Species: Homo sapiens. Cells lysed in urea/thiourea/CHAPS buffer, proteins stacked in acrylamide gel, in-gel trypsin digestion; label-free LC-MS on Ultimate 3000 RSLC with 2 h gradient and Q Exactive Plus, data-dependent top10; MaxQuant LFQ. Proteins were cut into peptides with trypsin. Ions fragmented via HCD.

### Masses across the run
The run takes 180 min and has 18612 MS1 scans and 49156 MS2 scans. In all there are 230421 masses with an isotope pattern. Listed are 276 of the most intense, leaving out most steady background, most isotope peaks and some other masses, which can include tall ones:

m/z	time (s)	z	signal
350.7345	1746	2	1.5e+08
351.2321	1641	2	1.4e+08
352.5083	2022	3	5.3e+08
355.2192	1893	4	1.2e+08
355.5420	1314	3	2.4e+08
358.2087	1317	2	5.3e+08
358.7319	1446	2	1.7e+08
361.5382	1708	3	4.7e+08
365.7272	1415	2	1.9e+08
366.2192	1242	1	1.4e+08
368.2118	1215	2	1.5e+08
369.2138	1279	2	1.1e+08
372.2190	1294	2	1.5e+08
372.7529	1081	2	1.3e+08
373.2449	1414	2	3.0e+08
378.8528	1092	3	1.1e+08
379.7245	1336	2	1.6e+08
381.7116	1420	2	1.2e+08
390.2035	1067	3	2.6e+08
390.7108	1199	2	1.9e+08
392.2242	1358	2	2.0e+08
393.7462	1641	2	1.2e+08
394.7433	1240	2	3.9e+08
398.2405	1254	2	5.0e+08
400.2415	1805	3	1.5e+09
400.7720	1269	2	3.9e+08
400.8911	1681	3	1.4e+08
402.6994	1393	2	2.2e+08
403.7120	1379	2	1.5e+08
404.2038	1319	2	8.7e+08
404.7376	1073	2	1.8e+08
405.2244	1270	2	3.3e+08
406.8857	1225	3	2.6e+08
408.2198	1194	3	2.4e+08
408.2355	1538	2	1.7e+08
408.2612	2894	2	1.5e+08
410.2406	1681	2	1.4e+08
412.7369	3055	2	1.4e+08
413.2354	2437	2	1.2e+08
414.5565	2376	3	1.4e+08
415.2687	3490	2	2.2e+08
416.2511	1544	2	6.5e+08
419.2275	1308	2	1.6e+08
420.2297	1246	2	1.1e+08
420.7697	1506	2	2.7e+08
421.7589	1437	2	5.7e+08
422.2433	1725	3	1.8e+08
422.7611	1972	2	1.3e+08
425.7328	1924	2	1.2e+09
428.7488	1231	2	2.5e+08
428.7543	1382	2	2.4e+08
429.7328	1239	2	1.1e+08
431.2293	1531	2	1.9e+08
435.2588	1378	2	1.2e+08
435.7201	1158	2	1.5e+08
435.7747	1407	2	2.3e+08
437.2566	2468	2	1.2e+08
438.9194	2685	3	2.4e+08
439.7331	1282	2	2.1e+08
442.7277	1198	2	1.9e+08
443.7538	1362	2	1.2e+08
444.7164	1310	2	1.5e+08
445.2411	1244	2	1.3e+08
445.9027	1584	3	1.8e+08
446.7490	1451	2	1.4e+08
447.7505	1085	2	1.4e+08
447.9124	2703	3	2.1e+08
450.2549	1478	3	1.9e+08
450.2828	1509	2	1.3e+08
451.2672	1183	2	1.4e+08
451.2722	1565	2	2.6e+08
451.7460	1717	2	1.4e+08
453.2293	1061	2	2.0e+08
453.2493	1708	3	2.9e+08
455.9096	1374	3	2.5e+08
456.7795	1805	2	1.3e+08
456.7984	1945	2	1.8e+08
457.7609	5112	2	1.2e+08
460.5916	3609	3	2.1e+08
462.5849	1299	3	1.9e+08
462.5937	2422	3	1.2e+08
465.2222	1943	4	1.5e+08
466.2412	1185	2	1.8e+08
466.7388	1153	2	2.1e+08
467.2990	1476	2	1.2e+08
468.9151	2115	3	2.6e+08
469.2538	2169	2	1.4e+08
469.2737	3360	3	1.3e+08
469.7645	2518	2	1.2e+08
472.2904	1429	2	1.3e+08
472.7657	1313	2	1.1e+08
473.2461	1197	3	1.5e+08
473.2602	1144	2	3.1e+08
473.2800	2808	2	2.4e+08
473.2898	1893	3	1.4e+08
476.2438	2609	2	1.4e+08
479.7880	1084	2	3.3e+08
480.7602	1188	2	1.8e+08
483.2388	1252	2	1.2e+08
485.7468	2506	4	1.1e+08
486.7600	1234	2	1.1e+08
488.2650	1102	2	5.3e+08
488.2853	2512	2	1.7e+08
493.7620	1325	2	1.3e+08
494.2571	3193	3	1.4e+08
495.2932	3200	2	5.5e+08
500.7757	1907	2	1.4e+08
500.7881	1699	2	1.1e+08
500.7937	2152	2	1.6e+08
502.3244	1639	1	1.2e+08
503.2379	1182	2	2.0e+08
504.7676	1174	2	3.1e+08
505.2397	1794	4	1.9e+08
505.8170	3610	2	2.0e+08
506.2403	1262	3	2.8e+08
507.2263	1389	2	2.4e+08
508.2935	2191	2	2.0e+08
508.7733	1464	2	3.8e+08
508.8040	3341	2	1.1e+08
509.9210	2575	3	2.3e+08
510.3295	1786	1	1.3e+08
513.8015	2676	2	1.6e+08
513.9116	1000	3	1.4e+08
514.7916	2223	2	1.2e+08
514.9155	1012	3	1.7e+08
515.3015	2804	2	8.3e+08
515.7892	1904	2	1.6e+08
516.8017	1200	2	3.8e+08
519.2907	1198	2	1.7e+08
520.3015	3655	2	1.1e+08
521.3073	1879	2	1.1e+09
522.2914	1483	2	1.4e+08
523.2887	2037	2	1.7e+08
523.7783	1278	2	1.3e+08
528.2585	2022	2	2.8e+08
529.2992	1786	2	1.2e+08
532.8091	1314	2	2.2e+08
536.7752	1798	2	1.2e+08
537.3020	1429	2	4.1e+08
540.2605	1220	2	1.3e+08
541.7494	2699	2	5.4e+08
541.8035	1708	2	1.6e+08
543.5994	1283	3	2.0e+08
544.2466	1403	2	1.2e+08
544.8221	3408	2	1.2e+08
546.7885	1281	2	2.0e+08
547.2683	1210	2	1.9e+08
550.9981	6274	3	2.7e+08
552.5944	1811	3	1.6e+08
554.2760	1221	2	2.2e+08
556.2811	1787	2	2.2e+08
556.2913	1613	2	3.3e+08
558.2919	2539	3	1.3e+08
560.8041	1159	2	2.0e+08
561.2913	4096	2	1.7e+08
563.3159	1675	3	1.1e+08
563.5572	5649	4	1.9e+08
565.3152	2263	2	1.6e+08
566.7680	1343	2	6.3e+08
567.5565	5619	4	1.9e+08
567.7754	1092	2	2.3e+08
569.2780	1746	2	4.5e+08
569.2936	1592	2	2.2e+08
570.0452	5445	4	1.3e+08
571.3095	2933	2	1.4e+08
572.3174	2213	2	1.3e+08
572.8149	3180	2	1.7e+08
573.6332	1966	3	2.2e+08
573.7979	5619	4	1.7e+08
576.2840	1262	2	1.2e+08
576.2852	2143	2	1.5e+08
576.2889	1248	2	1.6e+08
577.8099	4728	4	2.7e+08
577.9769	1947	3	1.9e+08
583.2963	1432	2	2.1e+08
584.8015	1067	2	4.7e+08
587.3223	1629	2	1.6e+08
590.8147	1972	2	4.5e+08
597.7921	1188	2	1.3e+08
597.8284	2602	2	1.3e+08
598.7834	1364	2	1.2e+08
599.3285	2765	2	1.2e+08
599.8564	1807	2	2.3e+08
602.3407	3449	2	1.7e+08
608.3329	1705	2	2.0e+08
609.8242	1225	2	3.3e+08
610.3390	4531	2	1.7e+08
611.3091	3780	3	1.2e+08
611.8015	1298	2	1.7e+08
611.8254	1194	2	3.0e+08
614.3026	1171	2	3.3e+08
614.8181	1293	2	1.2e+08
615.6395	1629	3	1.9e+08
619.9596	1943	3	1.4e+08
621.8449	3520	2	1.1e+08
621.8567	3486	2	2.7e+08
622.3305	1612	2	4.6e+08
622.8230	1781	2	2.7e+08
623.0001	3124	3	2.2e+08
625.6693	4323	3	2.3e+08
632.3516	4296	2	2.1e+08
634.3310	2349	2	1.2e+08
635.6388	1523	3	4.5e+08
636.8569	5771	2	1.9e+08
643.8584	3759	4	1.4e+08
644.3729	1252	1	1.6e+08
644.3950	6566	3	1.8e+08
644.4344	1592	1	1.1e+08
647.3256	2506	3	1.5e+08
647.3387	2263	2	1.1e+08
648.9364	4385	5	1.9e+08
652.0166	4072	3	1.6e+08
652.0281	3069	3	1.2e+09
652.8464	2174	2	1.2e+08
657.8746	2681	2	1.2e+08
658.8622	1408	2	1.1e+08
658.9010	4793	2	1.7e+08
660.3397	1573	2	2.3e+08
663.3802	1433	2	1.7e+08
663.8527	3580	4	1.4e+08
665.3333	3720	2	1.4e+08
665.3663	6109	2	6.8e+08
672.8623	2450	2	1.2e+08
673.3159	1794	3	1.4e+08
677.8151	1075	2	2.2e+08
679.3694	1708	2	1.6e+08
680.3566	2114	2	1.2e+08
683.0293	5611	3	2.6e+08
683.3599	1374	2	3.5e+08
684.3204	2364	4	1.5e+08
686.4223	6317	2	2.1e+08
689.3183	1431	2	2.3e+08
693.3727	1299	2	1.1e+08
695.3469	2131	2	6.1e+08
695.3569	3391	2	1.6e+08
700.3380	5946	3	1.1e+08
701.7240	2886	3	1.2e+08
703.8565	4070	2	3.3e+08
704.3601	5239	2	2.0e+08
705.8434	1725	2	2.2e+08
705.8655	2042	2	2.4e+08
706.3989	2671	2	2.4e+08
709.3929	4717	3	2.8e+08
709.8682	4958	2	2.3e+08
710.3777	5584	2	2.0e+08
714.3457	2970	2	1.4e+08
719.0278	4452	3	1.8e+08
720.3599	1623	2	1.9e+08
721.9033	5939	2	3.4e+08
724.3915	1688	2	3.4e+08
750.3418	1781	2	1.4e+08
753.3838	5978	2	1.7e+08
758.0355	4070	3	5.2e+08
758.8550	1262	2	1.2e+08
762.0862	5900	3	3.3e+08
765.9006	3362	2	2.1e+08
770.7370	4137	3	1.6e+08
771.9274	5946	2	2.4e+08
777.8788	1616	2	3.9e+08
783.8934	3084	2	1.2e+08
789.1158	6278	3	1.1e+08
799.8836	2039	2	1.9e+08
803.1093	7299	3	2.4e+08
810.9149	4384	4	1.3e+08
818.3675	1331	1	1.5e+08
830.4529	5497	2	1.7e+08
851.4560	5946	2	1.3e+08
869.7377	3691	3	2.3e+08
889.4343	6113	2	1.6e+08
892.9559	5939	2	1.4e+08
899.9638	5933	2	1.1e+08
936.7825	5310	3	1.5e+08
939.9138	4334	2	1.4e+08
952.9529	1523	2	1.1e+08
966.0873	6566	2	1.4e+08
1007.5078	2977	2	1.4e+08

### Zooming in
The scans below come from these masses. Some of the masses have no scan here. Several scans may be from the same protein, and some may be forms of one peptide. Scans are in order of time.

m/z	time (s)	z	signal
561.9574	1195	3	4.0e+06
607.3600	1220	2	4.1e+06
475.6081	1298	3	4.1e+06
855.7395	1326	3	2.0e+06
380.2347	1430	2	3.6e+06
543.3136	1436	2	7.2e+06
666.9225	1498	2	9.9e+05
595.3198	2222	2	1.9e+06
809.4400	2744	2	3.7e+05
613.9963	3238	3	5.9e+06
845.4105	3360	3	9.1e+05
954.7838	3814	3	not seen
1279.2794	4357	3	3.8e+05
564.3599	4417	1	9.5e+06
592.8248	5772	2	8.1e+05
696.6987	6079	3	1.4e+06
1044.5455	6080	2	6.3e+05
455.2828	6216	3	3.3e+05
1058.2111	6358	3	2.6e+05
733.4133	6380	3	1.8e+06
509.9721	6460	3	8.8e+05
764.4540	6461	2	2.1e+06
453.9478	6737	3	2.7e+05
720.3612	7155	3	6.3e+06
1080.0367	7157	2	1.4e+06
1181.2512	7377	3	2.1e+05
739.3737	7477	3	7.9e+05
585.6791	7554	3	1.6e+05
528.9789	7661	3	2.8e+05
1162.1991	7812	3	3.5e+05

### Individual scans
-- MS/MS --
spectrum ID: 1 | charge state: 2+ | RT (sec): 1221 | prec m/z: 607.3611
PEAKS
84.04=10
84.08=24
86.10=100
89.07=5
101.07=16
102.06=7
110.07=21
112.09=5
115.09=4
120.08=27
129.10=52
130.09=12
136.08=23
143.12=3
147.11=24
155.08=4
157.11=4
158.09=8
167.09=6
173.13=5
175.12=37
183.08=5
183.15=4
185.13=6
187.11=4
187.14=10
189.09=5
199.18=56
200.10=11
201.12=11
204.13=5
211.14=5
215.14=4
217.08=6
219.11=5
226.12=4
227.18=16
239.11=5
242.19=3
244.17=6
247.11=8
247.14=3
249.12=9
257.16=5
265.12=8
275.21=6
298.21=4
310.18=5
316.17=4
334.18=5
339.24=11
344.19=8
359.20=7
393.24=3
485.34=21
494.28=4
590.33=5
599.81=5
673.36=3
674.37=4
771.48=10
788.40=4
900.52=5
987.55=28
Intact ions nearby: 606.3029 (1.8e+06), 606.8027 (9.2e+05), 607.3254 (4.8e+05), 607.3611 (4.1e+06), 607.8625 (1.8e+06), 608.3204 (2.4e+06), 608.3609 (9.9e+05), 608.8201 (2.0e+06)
Peptide matches:
  LLSESAQPLKK (very strong, 99%)
Source protein: Thioredoxin-related transmembrane protein 1 (TMX1, Q9H3N1)
Identified fragments:
m/z 147.11: y1
m/z 275.21: y2
m/z 485.34: y4
m/z 771.48: y7
m/z 900.52: y8
m/z 987.55: y9
m/z 494.28: y9(2+)
m/z 227.18: b2
m/z 129.10: y1-H2O
m/z 130.09: y1-NH3
m/z 199.18: a2
m/z 339.24: internal PLK
m/z 84.04: E-H2O immonium
m/z 84.08: K-NH3 immonium
m/z 86.10: L/I immonium
m/z 101.07: Q immonium
m/z 102.06: E immonium

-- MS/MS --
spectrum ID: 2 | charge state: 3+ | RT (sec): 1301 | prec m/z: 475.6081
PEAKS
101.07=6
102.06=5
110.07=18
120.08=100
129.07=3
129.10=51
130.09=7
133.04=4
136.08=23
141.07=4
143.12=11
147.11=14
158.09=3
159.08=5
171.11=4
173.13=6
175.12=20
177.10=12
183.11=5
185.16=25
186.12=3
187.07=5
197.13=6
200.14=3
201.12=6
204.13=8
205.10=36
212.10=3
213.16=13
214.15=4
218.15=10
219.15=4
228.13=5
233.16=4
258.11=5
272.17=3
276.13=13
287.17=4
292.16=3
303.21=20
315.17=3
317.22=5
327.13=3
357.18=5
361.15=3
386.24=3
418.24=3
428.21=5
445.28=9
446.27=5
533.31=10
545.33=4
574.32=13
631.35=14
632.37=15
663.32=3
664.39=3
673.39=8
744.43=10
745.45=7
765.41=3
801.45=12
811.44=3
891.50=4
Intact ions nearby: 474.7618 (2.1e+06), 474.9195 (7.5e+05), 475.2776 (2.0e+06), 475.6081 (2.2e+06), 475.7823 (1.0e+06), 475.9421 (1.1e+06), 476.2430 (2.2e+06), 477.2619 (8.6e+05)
Peptide matches:
  (pyro)-QLRRGSLGGALTGR (strong, 90%)
  YKQIFLGGVDKR via the M+1 peak (very weak, 5%)
Source protein: Microtubule-associated serine/threonine-protein kinase 4 (MAST4, O15021)
Identified fragments (first sequence):
m/z 175.12: y1
m/z 446.27: y4
m/z 574.32: y6
m/z 631.35: y7
m/z 744.43: y8
m/z 158.09: y1-NH3
m/z 197.13: a2
m/z 101.07: Q immonium

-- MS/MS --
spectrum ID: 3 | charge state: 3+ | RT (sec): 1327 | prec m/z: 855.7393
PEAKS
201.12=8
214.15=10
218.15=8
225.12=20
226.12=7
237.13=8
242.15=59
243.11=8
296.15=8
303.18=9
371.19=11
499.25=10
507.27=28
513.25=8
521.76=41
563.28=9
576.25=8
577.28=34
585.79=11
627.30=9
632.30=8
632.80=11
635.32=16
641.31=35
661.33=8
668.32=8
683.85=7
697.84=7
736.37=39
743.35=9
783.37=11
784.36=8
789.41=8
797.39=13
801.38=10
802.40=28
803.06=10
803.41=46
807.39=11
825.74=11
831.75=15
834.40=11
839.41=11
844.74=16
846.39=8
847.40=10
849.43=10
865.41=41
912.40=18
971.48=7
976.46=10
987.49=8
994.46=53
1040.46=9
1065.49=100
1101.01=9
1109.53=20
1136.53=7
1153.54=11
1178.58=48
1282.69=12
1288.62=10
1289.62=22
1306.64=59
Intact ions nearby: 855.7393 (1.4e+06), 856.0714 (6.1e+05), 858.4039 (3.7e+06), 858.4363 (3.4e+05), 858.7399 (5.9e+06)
Peptide matches:
  LQEDK(cm)EQMAQQLAEETQGFQR (moderate, 65%)
Source protein: Plectin (PLEC, Q15149), if the peptide is right
Identified fragments:
m/z 303.18: y2
m/z 507.27: y4
m/z 635.32: y5
m/z 736.37: y6
m/z 865.41: y7
m/z 994.46: y8
m/z 1065.49: y9
m/z 1178.58: y10
m/z 1306.64: y11
m/z 242.15: b2
m/z 371.19: b3
m/z 847.40: y7-H2O
m/z 976.46: y8-H2O
m/z 1288.62: y11-H2O
m/z 1289.62: y11-NH3
m/z 225.12: b2-NH3
m/z 912.40: b7-NH3
m/z 214.15: a2

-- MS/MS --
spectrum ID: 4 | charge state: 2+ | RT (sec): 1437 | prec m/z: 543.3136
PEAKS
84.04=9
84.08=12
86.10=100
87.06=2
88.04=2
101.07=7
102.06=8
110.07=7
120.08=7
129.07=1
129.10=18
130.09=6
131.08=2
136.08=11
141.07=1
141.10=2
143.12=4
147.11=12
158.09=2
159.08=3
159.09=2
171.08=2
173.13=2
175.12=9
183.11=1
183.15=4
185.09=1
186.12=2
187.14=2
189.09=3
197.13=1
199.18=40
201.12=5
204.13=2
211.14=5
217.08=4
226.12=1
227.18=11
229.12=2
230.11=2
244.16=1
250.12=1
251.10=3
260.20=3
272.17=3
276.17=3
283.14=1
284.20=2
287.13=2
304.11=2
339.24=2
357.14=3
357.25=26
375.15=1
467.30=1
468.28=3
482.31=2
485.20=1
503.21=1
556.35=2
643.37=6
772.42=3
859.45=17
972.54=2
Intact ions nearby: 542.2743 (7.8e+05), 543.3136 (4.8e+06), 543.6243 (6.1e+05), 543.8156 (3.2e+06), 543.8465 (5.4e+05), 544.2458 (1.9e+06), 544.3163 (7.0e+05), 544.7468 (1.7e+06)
Against scan 1, the neutral mass is about 128.10 Da lighter. Shared peaks include that scan's b2 and y1. Moved by the same mass: scan 1's y4 to 357.25 (y3 here), y7 to 643.37 (y6 here), y8 to 772.42 (y7 here), y9 to 859.45 (y8 here).
Peptide matches:
  LLSESAQPLK (very strong, 99%)
Source protein: Thioredoxin-related transmembrane protein 1 (TMX1, Q9H3N1)
Identified fragments:
m/z 147.11: y1
m/z 260.20: y2
m/z 357.25: y3
m/z 556.35: y5
m/z 643.37: y6
m/z 772.42: y7
m/z 859.45: y8
m/z 972.54: y9
m/z 227.18: b2
m/z 129.10: y1-H2O
m/z 130.09: y1-NH3
m/z 339.24: y3-H2O
m/z 467.30: y4-H2O
m/z 468.28: y4-NH3
m/z 199.18: a2
m/z 131.08: internal SA-CO
m/z 141.07: internal SA-H2O
m/z 159.08: internal SA
m/z 173.13: internal LS-CO
m/z 183.11: internal LS-H2O
m/z 183.15: internal PL-CO
m/z 189.09: internal SE-CO
m/z 201.12: internal LS
m/z 211.14: internal PL
m/z 217.08: internal SE
m/z 226.12: internal QP
m/z 287.13: internal SAQ
m/z 304.11: internal SES
m/z 375.15: internal SESA
m/z 84.04: E-H2O immonium
m/z 84.08: K-NH3 immonium
m/z 86.10: L/I immonium
m/z 101.07: Q immonium
m/z 102.06: E immonium

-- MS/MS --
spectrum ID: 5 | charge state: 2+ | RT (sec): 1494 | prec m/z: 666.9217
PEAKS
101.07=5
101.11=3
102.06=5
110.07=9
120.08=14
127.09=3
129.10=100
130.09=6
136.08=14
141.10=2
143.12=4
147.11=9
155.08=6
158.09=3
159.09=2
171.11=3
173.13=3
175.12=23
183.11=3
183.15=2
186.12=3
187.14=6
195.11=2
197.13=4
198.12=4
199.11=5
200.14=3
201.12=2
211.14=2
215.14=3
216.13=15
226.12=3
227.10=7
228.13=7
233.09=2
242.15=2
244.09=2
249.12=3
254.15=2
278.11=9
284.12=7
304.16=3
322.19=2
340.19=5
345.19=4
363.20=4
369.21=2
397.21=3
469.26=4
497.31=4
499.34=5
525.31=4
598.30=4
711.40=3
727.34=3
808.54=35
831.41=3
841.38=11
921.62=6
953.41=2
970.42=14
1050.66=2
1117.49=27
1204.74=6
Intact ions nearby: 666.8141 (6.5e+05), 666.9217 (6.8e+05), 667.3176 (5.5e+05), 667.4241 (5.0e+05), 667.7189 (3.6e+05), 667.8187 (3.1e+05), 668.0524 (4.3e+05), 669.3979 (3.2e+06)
Peptide matches:
  KGPELPLVPVKR (very strong, 99%)
Source protein: U5 small nuclear ribonucleoprotein 40 kDa protein (SNRNP40, Q96DI7)
Identified fragments:
m/z 175.12: y1
m/z 499.34: y4
m/z 808.54: y7
m/z 921.62: y8
m/z 1050.66: y9
m/z 1204.74: y11
m/z 186.12: b2
m/z 525.31: b5
m/z 158.09: y1-NH3
m/z 101.11: a1
m/z 497.31: a5
m/z 102.06: E immonium

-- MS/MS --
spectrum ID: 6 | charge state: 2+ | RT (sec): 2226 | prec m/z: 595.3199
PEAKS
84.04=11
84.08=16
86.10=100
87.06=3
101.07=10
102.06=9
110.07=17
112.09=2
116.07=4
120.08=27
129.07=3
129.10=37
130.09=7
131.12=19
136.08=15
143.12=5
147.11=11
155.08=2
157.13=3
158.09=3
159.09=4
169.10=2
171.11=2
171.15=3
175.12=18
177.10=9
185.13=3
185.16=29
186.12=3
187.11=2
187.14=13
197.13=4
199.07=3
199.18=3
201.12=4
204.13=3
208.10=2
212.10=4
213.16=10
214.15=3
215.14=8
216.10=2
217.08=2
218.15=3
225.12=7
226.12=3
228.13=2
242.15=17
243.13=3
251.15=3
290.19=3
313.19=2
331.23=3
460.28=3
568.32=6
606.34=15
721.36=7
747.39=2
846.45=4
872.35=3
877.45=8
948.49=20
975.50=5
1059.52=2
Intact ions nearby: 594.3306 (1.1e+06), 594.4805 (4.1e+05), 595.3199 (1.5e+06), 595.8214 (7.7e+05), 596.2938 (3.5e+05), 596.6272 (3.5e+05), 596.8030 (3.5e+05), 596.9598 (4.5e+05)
Peptide matches:
  QLAKYQSHSK (strong, 90%)
Source protein: Isoform 2 of F-BAR and double SH3 domains protein 1 (FCHSD1, Q86WN1-2)
Identified fragments:
m/z 147.11: y1
m/z 877.45: y7
m/z 948.49: y8
m/z 242.15: b2
m/z 313.19: b3
m/z 129.10: y1-H2O
m/z 130.09: y1-NH3
m/z 225.12: b2-NH3
m/z 101.07: a1
m/z 214.15: a2
m/z 84.04: Q-NH3 immonium
m/z 84.08: K-NH3 immonium
m/z 86.10: L/I immonium
m/z 110.07: H immonium
m/z 136.08: Y immonium

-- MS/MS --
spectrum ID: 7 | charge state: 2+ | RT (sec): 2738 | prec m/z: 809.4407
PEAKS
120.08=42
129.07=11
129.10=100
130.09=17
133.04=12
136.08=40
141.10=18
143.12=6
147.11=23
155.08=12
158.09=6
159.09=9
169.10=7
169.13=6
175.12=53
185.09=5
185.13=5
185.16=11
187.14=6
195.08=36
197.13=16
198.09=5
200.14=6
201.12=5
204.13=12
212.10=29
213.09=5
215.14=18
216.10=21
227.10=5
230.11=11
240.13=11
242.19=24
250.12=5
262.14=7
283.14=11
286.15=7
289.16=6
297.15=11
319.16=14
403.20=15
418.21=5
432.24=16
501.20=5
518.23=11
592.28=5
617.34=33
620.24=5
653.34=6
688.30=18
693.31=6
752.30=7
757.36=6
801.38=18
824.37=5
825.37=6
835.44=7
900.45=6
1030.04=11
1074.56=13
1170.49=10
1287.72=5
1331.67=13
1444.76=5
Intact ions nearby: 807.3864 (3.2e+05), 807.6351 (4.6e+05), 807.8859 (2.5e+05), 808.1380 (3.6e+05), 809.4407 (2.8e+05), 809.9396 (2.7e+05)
Peptide matches:
  (cam)-VIDRELYQQLQR (very weak, 35%)
Source protein: Plectin (PLEC, Q15149), if the peptide is right
Identified fragments:
m/z 175.12: y1
m/z 835.44: y6
m/z 617.34: y9(2+)
m/z 1074.56: b8
m/z 158.09: y1-NH3
m/z 286.15: y2-NH3
m/z 1331.67: y10-NH3
m/z 1444.76: y11-NH3
m/z 129.10: a1
m/z 242.19: a2
m/z 136.08: Y immonium

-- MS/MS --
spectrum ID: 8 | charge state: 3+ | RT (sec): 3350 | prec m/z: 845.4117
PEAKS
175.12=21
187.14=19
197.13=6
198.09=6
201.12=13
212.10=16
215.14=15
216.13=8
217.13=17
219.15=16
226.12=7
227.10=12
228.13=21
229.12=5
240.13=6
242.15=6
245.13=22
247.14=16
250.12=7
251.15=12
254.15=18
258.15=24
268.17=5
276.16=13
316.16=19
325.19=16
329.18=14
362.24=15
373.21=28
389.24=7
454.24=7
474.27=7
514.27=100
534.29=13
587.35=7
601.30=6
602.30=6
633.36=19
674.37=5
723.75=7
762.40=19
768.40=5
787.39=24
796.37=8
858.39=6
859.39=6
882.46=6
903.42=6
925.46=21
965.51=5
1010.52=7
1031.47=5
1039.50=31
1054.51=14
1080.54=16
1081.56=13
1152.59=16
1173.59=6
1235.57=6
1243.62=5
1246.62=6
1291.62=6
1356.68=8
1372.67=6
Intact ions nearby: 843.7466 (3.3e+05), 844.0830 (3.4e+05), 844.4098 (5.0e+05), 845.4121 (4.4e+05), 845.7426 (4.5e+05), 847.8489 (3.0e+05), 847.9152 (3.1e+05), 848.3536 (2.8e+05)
Peptide matches:
  ATVEC(cam)VKDQFGFINYEVGDSKK (very strong, 99%)
Source protein: Cold shock domain-containing protein E1 (CSDE1, O75534)
Identified fragments:
m/z 362.24: y3
m/z 534.29: y5
m/z 633.36: y6
m/z 762.40: y7
m/z 925.46: y8
m/z 1039.50: y9
m/z 1152.59: y10
m/z 1356.68: y12
m/z 903.42: b8
m/z 1031.47: b9
m/z 1235.57: b11
m/z 454.24: y8-H2O(2+)
m/z 254.15: b3-H2O
m/z 796.37: b14-H2O(2+)

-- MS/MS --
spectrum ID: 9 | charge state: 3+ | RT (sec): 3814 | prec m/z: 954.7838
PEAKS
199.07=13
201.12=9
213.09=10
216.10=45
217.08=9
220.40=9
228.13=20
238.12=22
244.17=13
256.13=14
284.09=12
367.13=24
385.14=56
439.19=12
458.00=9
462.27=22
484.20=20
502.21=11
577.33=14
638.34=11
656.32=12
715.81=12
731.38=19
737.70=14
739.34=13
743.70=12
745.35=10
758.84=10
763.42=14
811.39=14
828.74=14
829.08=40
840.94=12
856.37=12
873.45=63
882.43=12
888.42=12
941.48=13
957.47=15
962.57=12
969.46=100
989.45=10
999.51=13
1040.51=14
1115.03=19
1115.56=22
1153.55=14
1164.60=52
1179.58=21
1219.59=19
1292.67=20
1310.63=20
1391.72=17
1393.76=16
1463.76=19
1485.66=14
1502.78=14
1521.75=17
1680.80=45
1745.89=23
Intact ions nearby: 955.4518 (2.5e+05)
Peptide matches:
  EGDTVSQFDSIC(cam)EVQSDKASVTITSR via the M+3 peak (strong, 85%)
Source protein: Lipoamide acyltransferase component of branched-chain alpha-keto acid dehydrogenase complex, mitochondrial (DBT, P11182)
Identified fragments:
m/z 577.33: y5
m/z 763.42: y7
m/z 962.57: y9
m/z 1164.60: y11
m/z 1292.67: y12
m/z 1391.72: y13
m/z 1680.80: y15
m/z 1179.58: y21(2+)
m/z 502.21: b5
m/z 1502.78: y14-H2O
m/z 989.45: y18-H2O(2+)
m/z 284.09: b3-H2O
m/z 385.14: b4-H2O
m/z 484.20: b5-H2O

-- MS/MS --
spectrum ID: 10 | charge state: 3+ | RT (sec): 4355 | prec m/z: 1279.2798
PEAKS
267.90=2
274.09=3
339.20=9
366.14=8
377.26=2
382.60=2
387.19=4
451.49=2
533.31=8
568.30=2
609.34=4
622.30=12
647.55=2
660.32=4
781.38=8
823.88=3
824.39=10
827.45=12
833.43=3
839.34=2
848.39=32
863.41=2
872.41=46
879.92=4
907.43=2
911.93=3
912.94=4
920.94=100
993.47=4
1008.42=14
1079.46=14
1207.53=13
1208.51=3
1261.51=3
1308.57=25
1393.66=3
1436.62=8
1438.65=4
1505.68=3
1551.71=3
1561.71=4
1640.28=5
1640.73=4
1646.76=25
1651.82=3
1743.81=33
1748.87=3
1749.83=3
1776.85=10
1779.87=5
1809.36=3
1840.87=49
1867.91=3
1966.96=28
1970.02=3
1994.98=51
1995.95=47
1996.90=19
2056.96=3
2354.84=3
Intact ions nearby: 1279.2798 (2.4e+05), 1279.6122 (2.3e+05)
Peptide matches:
  AFPQLGGRPGPEGEGSLESQ(deam)PPPLQTQAC(cam)PESSC(cam)LR (moderate, 70%)
  AFPQLGGRPGPEGEGSLESQPPPLQTQAC(cam)PESSC(cam)LR via the M+1 peak (very weak, 15%)
Source protein: Protein HEXIM1 (HEXIM1, O94992)
Identified fragments (first sequence):
m/z 622.30: y5
m/z 848.39: y7
m/z 1008.42: y8
m/z 1079.46: y9
m/z 1207.53: y10
m/z 1308.57: y11
m/z 1436.62: y12
m/z 1646.76: y14
m/z 823.88: y14(2+)
m/z 1743.81: y15
m/z 872.41: y15(2+)
m/z 1840.87: y16
m/z 920.94: y16(2+)
m/z 2056.96: y18
m/z 1640.28: y31(2+)
m/z 1809.36: y34(2+)
m/z 827.45: b8
m/z 1393.66: b14
m/z 1779.87: b18
m/z 1995.95: b20
m/z 863.41: y15-H2O(2+)
m/z 911.93: y16-H2O(2+)
m/z 339.20: internal PQL
m/z 387.19: internal EGSL
m/z 533.31: internal PPPLQ
m/z 568.30: internal PLQTQ
m/z 609.34: internal PQLGGR

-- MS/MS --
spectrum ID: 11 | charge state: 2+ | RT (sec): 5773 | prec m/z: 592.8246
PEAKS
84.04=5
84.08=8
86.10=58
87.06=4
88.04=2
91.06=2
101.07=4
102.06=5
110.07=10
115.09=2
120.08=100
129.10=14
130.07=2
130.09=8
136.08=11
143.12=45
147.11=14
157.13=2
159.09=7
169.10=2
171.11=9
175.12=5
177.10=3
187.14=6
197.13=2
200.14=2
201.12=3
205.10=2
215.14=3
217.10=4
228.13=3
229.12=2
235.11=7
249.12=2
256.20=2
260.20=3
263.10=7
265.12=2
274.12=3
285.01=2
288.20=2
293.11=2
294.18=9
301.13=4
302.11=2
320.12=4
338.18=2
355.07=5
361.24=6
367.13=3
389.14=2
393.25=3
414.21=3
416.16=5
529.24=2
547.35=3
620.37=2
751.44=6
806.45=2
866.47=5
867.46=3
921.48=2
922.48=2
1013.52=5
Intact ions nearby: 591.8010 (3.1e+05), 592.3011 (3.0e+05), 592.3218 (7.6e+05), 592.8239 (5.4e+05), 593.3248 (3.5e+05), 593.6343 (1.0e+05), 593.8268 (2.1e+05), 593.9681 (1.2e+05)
Peptide matches: not identified

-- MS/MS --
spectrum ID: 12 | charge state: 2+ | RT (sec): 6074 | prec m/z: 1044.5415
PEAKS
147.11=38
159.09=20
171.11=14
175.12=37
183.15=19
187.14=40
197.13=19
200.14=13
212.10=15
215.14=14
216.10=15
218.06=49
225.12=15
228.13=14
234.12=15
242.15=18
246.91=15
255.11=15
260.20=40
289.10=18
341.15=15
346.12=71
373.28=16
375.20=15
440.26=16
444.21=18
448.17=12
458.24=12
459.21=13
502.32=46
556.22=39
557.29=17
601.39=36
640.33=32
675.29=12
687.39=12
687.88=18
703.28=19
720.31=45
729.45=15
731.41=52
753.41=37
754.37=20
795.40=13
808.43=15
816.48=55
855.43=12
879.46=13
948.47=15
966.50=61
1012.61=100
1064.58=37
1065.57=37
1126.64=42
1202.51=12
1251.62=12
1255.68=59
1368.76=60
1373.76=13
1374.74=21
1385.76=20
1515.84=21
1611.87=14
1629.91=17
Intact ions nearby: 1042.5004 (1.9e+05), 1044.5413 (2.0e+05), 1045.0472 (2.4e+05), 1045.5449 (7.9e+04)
Peptide matches:
  GC(cam)QLNFIENPVSQVEILK (very strong, 99%)
Source protein: Integrin beta-6 (ITGB6, P18564)
Identified fragments:
m/z 147.11: y1
m/z 260.20: y2
m/z 373.28: y3
m/z 502.32: y4
m/z 601.39: y5
m/z 729.45: y6
m/z 816.48: y7
m/z 1012.61: y9
m/z 1126.64: y10
m/z 1255.68: y11
m/z 1368.76: y12
m/z 1515.84: y13
m/z 218.06: b2
m/z 346.12: b3
m/z 459.21: b4
m/z 720.31: b6
m/z 1611.87: y14-H2O
m/z 556.22: b5-NH3
m/z 703.28: b6-NH3
m/z 197.13: internal PV
m/z 200.14: internal LN-CO
m/z 212.10: internal NP
m/z 216.10: internal SQ
m/z 228.13: internal LN
m/z 242.15: internal QL
m/z 289.10: internal C(cam)Q
m/z 341.15: internal ENP
m/z 375.20: internal LNF
m/z 444.21: internal SQVE
m/z 640.33: internal PVSQVE

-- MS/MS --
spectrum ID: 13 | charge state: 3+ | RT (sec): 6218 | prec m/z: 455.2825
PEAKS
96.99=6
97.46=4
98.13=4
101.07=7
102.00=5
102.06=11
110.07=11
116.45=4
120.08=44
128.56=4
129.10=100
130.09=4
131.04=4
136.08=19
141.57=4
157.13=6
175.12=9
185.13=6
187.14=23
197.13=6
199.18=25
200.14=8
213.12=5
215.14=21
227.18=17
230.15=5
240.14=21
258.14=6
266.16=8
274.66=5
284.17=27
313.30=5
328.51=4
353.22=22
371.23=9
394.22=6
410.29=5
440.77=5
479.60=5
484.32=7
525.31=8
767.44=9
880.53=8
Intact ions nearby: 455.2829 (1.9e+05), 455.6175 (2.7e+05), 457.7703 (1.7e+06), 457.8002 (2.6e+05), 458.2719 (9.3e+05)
Peptide matches:
  (cam)-VTLILELLQHK (moderate, 70%)
Source protein: HEAT repeat-containing protein 1 (HEATR1, Q9H583), if the peptide is right
Identified fragments:
m/z 284.17: y2
m/z 525.31: y4
m/z 767.44: y6
m/z 880.53: y7
m/z 440.77: y7(2+)
m/z 258.14: b2
m/z 371.23: b3
m/z 484.32: b4
m/z 130.09: y1-NH3
m/z 266.16: y2-H2O
m/z 394.22: y3-H2O
m/z 240.14: b2-H2O
m/z 353.22: b3-H2O
m/z 129.10: a1
m/z 230.15: a2
m/z 187.14: internal TL-CO
m/z 197.13: internal TL-H2O
m/z 199.18: internal LI-CO
m/z 215.14: internal TL
m/z 227.18: internal LI
m/z 101.07: Q immonium
m/z 102.06: E immonium
m/z 110.07: H immonium

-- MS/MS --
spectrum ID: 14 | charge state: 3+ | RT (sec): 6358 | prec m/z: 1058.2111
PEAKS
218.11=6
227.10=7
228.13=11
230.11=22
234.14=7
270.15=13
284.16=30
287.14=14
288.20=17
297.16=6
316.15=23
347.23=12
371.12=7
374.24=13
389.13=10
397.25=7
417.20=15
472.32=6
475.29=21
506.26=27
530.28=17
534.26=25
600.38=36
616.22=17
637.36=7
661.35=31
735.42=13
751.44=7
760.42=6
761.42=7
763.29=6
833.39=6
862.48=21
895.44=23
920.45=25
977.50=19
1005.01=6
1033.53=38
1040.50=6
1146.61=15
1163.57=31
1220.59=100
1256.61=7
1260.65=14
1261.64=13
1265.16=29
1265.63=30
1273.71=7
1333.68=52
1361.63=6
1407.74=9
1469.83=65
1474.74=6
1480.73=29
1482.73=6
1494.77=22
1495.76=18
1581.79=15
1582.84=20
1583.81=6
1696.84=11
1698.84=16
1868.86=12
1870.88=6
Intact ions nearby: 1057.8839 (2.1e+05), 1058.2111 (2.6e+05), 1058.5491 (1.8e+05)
Peptide matches:
  LTSLDIPATYLTGDKTDSEATN(deam)IYLQLSK (moderate, 80%)
Source protein: RecQ-like DNA helicase BLM (BLM, P54132), if the peptide is right
Identified fragments:
m/z 234.14: y2
m/z 347.23: y3
m/z 475.29: y4
m/z 751.44: y6
m/z 1482.73: y13
m/z 1265.63: y23(2+)
m/z 530.28: b5
m/z 284.16: b3-H2O
m/z 397.25: b4-H2O

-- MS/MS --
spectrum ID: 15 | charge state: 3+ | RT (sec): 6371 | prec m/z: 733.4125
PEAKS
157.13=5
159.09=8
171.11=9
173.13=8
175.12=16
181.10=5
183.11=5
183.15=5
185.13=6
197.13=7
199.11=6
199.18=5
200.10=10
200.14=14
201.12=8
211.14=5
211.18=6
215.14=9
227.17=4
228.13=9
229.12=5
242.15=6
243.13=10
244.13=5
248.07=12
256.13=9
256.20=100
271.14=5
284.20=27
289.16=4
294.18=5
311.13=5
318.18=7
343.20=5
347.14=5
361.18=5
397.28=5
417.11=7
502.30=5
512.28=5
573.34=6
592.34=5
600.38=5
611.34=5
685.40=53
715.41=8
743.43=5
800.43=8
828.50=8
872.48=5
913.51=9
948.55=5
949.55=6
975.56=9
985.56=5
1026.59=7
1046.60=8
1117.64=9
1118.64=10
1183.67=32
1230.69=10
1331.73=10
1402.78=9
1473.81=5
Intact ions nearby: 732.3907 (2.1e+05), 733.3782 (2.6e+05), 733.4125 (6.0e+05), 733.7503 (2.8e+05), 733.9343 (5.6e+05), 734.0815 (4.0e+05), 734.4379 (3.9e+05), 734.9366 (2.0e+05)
Peptide matches:
  (cam)-LLLEAQAATGFLLDPVKGER (strong, 85%)
Source protein: Plectin (PLEC, Q15149)
Identified fragments:
m/z 175.12: y1
m/z 361.18: y3
m/z 181.10: y3(2+)
m/z 685.40: y6
m/z 343.20: y6(2+)
m/z 800.43: y7
m/z 913.51: y8
m/z 1026.59: y9
m/z 1230.69: y11
m/z 1331.73: y12
m/z 1402.78: y13
m/z 1473.81: y14
m/z 171.11: b1
m/z 284.20: b2
m/z 397.28: b3
m/z 256.20: a2
m/z 197.13: internal PV
m/z 199.18: internal LL-CO
m/z 200.10: internal AQ
m/z 201.12: internal LD-CO
m/z 215.14: internal LE-CO
m/z 227.17: internal LL
m/z 229.12: internal LD
m/z 243.13: internal LE
m/z 244.13: internal AAT
m/z 271.14: internal AQA
m/z 318.18: internal GFL

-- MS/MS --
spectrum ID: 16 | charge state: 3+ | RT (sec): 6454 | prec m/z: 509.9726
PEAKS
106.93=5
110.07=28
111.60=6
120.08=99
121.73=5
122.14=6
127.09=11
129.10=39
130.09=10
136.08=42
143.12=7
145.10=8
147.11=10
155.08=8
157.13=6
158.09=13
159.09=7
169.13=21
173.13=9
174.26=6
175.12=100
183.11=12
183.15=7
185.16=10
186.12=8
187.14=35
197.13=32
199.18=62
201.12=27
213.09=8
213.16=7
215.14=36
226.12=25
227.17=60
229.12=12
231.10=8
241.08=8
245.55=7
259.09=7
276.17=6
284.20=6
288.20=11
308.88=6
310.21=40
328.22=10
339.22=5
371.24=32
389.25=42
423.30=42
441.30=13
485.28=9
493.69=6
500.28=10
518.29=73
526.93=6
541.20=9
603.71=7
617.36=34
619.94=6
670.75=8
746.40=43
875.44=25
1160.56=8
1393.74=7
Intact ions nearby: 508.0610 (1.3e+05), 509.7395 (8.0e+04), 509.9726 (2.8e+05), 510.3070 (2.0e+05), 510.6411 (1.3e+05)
Peptide matches:
  ILITIVEEVETLR (very strong, 98%)
Source protein: Plectin (PLEC, Q15149)
Identified fragments:
m/z 175.12: y1
m/z 288.20: y2
m/z 389.25: y3
m/z 518.29: y4
m/z 617.36: y5
m/z 746.40: y6
m/z 875.44: y7
m/z 227.17: b2
m/z 441.30: b4
m/z 158.09: y1-NH3
m/z 371.24: y3-H2O
m/z 186.12: y3-H2O(2+)
m/z 500.28: y4-H2O
m/z 423.30: b4-H2O
m/z 199.18: a2
m/z 185.16: internal IV-CO
m/z 187.14: internal IT-CO
m/z 197.13: internal IT-H2O
m/z 201.12: internal VE-CO
m/z 213.09: internal ET-H2O
m/z 213.16: internal IV
m/z 215.14: internal IT
m/z 229.12: internal VE
m/z 231.10: internal ET
m/z 241.08: internal EE-H2O
m/z 259.09: internal EE
m/z 310.21: internal LIT-H2O
m/z 328.22: internal LIT

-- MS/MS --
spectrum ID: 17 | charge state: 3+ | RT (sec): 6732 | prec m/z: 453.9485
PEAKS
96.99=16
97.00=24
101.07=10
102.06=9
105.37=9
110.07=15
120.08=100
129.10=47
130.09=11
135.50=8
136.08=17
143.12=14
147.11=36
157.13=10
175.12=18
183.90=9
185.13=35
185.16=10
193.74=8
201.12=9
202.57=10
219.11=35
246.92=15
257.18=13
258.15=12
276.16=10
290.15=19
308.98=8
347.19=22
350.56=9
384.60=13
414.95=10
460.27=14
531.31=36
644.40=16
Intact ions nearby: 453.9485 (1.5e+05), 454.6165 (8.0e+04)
Peptide matches:
  FAALITVLALAEK (very strong, 99%)
Source protein: HEAT repeat-containing protein 1 (HEATR1, Q9H583)
Identified fragments:
m/z 147.11: y1
m/z 276.16: y2
m/z 347.19: y3
m/z 460.27: y4
m/z 531.31: y5
m/z 644.40: y6
m/z 219.11: b2
m/z 290.15: b3
m/z 129.10: y1-H2O
m/z 130.09: y1-NH3
m/z 258.15: y2-H2O
m/z 157.13: internal AL-CO
m/z 185.13: internal AL
m/z 201.12: internal TV
m/z 102.06: E immonium
m/z 120.08: F immonium

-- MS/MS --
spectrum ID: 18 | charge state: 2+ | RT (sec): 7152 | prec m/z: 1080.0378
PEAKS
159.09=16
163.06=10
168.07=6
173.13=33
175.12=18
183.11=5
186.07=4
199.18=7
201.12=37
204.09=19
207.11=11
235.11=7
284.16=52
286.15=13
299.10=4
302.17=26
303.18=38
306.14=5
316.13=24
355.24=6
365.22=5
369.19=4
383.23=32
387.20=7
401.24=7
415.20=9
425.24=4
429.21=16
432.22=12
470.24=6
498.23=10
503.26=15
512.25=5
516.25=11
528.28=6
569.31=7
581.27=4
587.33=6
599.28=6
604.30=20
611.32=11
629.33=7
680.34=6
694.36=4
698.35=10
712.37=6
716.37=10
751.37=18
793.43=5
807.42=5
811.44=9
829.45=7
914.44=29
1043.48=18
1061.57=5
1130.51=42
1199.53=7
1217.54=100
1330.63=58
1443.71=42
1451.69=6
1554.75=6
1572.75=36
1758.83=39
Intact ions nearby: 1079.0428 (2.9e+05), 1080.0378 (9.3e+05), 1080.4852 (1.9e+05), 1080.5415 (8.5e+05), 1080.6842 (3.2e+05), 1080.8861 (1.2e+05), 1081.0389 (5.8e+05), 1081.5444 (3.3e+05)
Peptide matches:
  TVTVWELISSEYFTAEQR (very strong, 99%)
Source protein: Plectin (PLEC, Q15149)
Identified fragments:
m/z 175.12: y1
m/z 303.18: y2
m/z 432.22: y3
m/z 503.26: y4
m/z 604.30: y5
m/z 751.37: y6
m/z 914.44: y7
m/z 1043.48: y8
m/z 1130.51: y9
m/z 1217.54: y10
m/z 1330.63: y11
m/z 1443.71: y12
m/z 1572.75: y13
m/z 1758.83: y14
m/z 201.12: b2
m/z 302.17: b3
m/z 401.24: b4
m/z 716.37: b6
m/z 829.45: b7
m/z 286.15: y2-NH3
m/z 415.20: y3-NH3
m/z 1199.53: y10-H2O
m/z 1554.75: y13-H2O
m/z 183.11: b2-H2O
m/z 284.16: b3-H2O
m/z 383.23: b4-H2O
m/z 569.31: b5-H2O
m/z 698.35: b6-H2O
m/z 811.44: b7-H2O
m/z 173.13: a2
m/z 316.13: internal WE
m/z 387.20: internal TVW
m/z 429.21: internal WEL
m/z 516.25: internal TVWE
m/z 528.28: internal VWEL
m/z 159.09: W immonium

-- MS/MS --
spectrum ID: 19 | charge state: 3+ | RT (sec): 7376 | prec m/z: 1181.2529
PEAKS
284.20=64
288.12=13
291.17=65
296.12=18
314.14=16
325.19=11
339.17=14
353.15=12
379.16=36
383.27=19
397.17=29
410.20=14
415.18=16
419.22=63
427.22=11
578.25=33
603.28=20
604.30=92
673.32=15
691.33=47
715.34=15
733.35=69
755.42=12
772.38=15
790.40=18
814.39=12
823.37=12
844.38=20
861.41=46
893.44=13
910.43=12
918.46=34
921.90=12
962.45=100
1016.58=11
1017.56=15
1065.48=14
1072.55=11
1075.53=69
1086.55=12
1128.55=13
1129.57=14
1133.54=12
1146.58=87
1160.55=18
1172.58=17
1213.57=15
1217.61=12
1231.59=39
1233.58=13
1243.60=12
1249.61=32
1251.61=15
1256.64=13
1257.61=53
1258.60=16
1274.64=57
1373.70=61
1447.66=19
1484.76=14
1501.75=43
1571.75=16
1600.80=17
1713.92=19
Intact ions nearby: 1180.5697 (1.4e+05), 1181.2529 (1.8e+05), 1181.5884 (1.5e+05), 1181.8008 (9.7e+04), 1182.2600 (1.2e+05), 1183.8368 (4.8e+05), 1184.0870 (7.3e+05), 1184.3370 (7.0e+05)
Peptide matches:
  TEGFSVTLDDLAPDTTYLVQVQALTQEGQGAGSK via the M+2 peak (strong, 90%)
Source protein: Ephrin type-A receptor 2 (EPHA2, P29317)
Identified fragments:
m/z 291.17: y3
m/z 419.22: y5
m/z 604.30: y7
m/z 733.35: y8
m/z 861.41: y9
m/z 962.45: y10
m/z 1075.53: y11
m/z 1146.58: y12
m/z 1274.64: y13
m/z 1373.70: y14
m/z 1501.75: y15
m/z 1600.80: y16
m/z 1713.92: y17
m/z 288.12: b3
m/z 1065.48: b10
m/z 1249.61: b12
m/z 715.34: y8-H2O
m/z 844.38: y9-NH3
m/z 1128.55: y12-H2O
m/z 1129.57: y12-NH3
m/z 1256.64: y13-H2O
m/z 1257.61: y13-NH3
m/z 1172.58: y23-H2O(2+)
m/z 603.28: b6-H2O
m/z 1160.55: b11-H2O
m/z 1231.59: b12-H2O
m/z 296.12: internal PDT-H2O
m/z 314.14: internal PDT
m/z 415.18: internal DDLA
m/z 578.25: internal PDTTY
m/z 691.33: internal PDTTYL

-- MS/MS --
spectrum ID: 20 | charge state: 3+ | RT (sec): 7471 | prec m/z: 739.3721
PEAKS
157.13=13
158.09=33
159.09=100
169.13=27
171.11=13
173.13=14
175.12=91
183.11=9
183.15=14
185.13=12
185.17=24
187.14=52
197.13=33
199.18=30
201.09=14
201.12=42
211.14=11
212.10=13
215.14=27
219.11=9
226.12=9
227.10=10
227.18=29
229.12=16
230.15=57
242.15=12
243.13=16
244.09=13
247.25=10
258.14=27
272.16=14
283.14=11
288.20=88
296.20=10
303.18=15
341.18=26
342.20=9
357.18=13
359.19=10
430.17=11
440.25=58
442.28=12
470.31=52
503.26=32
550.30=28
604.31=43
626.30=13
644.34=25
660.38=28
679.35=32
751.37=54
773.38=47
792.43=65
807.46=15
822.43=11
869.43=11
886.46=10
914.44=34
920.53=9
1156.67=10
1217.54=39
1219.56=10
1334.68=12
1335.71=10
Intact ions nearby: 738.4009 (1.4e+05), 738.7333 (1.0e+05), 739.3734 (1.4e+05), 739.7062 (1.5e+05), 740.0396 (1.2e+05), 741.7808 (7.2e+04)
Relative to scan 18, the neutral mass is about 57.03 Da heavier. Shared peaks include that scan's y1, y2, y4, y5, y6, y7 and y10. Shifted by that mass: that scan's b6 to 773.38.
Peptide matches:
  (cam)-TVTVWELISSEYFTAEQR (weak, 50%)
Source protein: Plectin (PLEC, Q15149), if the peptide is right
Identified fragments:
m/z 175.12: y1
m/z 303.18: y2
m/z 503.26: y4
m/z 604.31: y5
m/z 751.37: y6
m/z 914.44: y7
m/z 1217.54: y10
m/z 258.14: b2
m/z 359.19: b3
m/z 644.34: b5
m/z 773.38: b6
m/z 886.46: b7
m/z 158.09: y1-NH3
m/z 341.18: b3-H2O
m/z 440.25: b4-H2O
m/z 230.15: a2
m/z 173.13: internal VT-CO
m/z 183.11: internal VT-H2O
m/z 199.18: internal LI-CO
m/z 201.09: internal AE
m/z 201.12: internal VT
m/z 215.14: internal EL-CO
m/z 227.18: internal LI
m/z 243.13: internal EL
m/z 159.09: W immonium

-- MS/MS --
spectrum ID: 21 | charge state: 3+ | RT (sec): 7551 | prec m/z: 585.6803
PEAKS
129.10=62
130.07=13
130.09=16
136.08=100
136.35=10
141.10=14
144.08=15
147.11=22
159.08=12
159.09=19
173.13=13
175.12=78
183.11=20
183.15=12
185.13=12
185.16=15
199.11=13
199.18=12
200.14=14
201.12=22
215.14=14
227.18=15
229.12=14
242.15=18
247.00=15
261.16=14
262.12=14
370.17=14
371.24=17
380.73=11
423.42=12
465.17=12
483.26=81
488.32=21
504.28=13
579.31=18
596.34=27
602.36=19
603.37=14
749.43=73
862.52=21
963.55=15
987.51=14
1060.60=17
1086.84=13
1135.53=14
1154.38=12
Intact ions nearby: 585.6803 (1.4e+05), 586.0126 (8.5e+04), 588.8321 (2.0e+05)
Peptide matches:
  (cam)-SPQILVPTLFNLLSR (moderate, 75%)
Source protein: HEAT repeat-containing protein 1 (HEATR1, Q9H583), if the peptide is right
Identified fragments:
m/z 175.12: y1
m/z 488.32: y4
m/z 602.36: y5
m/z 749.43: y6
m/z 862.52: y7
m/z 963.55: y8
m/z 370.17: b3
m/z 483.26: b4
m/z 596.34: b5
m/z 579.31: b5-NH3

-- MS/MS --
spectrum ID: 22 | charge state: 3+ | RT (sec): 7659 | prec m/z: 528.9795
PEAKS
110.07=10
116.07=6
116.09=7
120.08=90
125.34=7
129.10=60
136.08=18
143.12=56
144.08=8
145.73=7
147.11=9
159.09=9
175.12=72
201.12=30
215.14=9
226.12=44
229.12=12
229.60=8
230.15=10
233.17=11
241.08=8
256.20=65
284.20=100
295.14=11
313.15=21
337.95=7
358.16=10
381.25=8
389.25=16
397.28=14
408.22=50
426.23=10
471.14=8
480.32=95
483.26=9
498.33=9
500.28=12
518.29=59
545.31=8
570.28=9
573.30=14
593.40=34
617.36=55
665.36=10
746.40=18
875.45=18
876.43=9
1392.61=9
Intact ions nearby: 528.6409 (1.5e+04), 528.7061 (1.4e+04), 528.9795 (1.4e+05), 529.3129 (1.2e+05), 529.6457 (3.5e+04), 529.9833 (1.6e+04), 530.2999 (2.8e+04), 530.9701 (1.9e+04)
Relative to scan 16, this peptide measures about 57.02 Da heavier. Shared peaks include scan 16's y1, y3, y4, y5, y6 and y7. Moved by the same mass: scan 16's b2 to 284.20, b4 to 498.33.
Peptide matches:
  (cam)-ILITIVEEVETLR (moderate, 70%)
Source protein: Plectin (PLEC, Q15149), if the peptide is right
Identified fragments:
m/z 175.12: y1
m/z 389.25: y3
m/z 518.29: y4
m/z 617.36: y5
m/z 746.40: y6
m/z 875.45: y7
m/z 284.20: b2
m/z 397.28: b3
m/z 498.33: b4
m/z 500.28: y4-H2O
m/z 480.32: b4-H2O
m/z 593.40: b5-H2O
m/z 143.12: a1
m/z 256.20: a2
m/z 201.12: internal VE-CO
m/z 215.14: internal IT
m/z 229.12: internal VE
m/z 358.16: internal VEE

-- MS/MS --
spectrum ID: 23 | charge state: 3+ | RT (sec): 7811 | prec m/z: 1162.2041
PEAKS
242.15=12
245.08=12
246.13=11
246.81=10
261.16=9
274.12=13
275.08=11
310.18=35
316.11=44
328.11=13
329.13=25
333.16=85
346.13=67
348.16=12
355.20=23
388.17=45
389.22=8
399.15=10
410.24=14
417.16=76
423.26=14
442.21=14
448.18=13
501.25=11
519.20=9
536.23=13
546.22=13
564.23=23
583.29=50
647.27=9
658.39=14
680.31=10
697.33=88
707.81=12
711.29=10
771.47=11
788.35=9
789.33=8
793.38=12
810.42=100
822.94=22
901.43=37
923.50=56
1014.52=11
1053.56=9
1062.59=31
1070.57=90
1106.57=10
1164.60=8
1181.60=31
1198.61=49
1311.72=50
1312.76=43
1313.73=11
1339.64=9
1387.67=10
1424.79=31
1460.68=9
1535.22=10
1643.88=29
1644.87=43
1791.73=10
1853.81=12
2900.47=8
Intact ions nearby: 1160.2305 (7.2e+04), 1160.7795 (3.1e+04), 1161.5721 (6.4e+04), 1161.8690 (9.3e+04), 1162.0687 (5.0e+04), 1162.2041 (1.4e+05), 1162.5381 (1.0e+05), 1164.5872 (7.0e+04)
Peptide matches:
  TDEAFFDSEN(deam)DPEKC(cam)C(cam)LLLQFILNC(cam)LYK via the M+1 peak (weak, 45%)
  TDEAFFDSENDPEKC(cam)C(cam)LLLQFILNC(cam)LYK via the M+2 peak (weak, 40%)
Source protein: HEAT repeat-containing protein 1 (HEATR1, Q9H583)
Identified fragments (first sequence):
m/z 310.18: y2
m/z 423.26: y3
m/z 583.29: y4
m/z 697.33: y5
m/z 810.42: y6
m/z 923.50: y7
m/z 1070.57: y8
m/z 1311.72: y10
m/z 1424.79: y11
m/z 1106.57: y17(2+)
m/z 1460.68: y23(2+)
m/z 346.13: b3
m/z 417.16: b4
m/z 564.23: b5
m/z 680.31: y5-NH3
m/z 793.38: y6-NH3
m/z 1181.60: y9-NH3
m/z 328.11: b3-H2O
m/z 399.15: b4-H2O
m/z 546.22: b5-H2O
m/z 536.23: a5
m/z 242.15: internal LQ
m/z 245.08: internal DE
m/z 246.13: internal C(cam)L-CO
m/z 261.16: internal FI
m/z 274.12: internal C(cam)L
m/z 275.08: internal NC(cam)
m/z 316.11: internal DEA
m/z 348.16: internal EAF
m/z 355.20: internal PEK
m/z 388.17: internal LNC(cam)
m/z 389.22: internal LQF
m/z 501.25: internal ILNC(cam)
m/z 788.35: internal PEKC(cam)C(cam)L

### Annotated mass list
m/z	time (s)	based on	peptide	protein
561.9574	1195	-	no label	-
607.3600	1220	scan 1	LLSESAQPLKK	TMX1
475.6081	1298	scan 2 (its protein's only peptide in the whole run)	(pyro)-QLRRGSLGGALTGR	MAST4 (rests on one peptide)
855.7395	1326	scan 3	LQEDK(cm)EQMAQQLAEETQGFQR (uncertain)	PLEC, if the peptide is right
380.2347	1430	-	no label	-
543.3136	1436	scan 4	LLSESAQPLK	TMX1
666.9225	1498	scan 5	KGPELPLVPVKR	SNRNP40
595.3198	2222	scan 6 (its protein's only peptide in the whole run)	QLAKYQSHSK	FCHSD1 (rests on one peptide)
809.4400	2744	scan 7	(cam)-VIDRELYQQLQR (only a guess)	PLEC, if the peptide is right
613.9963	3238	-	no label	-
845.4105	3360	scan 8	ATVEC(cam)VKDQFGFINYEVGDSKK	CSDE1
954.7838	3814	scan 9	EGDTVSQFDSIC(cam)EVQSDKASVTITSR via the M+3 peak	DBT
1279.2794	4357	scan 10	AFPQLGGRPGPEGEGSLESQ(deam)PPPLQTQAC(cam)PESSC(cam)LR (uncertain)	HEXIM1
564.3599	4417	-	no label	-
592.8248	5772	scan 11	no label	-
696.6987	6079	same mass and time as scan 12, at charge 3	GC(cam)QLNFIENPVSQVEILK	ITGB6
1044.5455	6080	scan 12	GC(cam)QLNFIENPVSQVEILK	ITGB6
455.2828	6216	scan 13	(cam)-VTLILELLQHK (uncertain)	HEATR1, if the peptide is right
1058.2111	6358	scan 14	LTSLDIPATYLTGDKTDSEATN(deam)IYLQLSK (uncertain)	BLM, if the peptide is right
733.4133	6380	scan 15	(cam)-LLLEAQAATGFLLDPVKGER	PLEC
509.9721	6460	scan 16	ILITIVEEVETLR	PLEC
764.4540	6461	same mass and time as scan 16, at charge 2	ILITIVEEVETLR	PLEC
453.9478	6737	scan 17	FAALITVLALAEK	HEATR1
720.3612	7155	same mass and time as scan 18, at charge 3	TVTVWELISSEYFTAEQR	PLEC
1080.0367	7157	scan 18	TVTVWELISSEYFTAEQR	PLEC
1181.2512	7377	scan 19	TEGFSVTLDDLAPDTTYLVQVQALTQEGQGAGSK via the M+2 peak	EPHA2
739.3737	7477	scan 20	(cam)-TVTVWELISSEYFTAEQR (uncertain)	PLEC, if the peptide is right
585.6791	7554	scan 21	(cam)-SPQILVPTLFNLLSR (uncertain)	HEATR1, if the peptide is right
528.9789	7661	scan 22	(cam)-ILITIVEEVETLR (uncertain)	PLEC, if the peptide is right
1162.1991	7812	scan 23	TDEAFFDSEN(deam)DPEKC(cam)C(cam)LLLQFILNC(cam)LYK via the M+1 peak (uncertain)	HEATR1

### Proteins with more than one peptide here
- Scans 1 and 4: 2 peptides of Thioredoxin-related transmembrane protein 1 (TMX1, Q9H3N1). These scans cover residues 224-234 of its 280 residues.
- Scans 15, 16 and 18: 3 peptides of Plectin (PLEC, Q15149). These scans cover residues 3387-3404, 3424-3436 and 3859-3878 of its 4684 residues. Scans 3, 7, 20 and 22 may belong here too.
- Scans 17 and 23: 2 peptides of HEAT repeat-containing protein 1 (HEATR1, Q9H583). These scans cover residues 1974-2001 and 2082-2094 of its 2144 residues. Scans 13 and 21 may belong here too.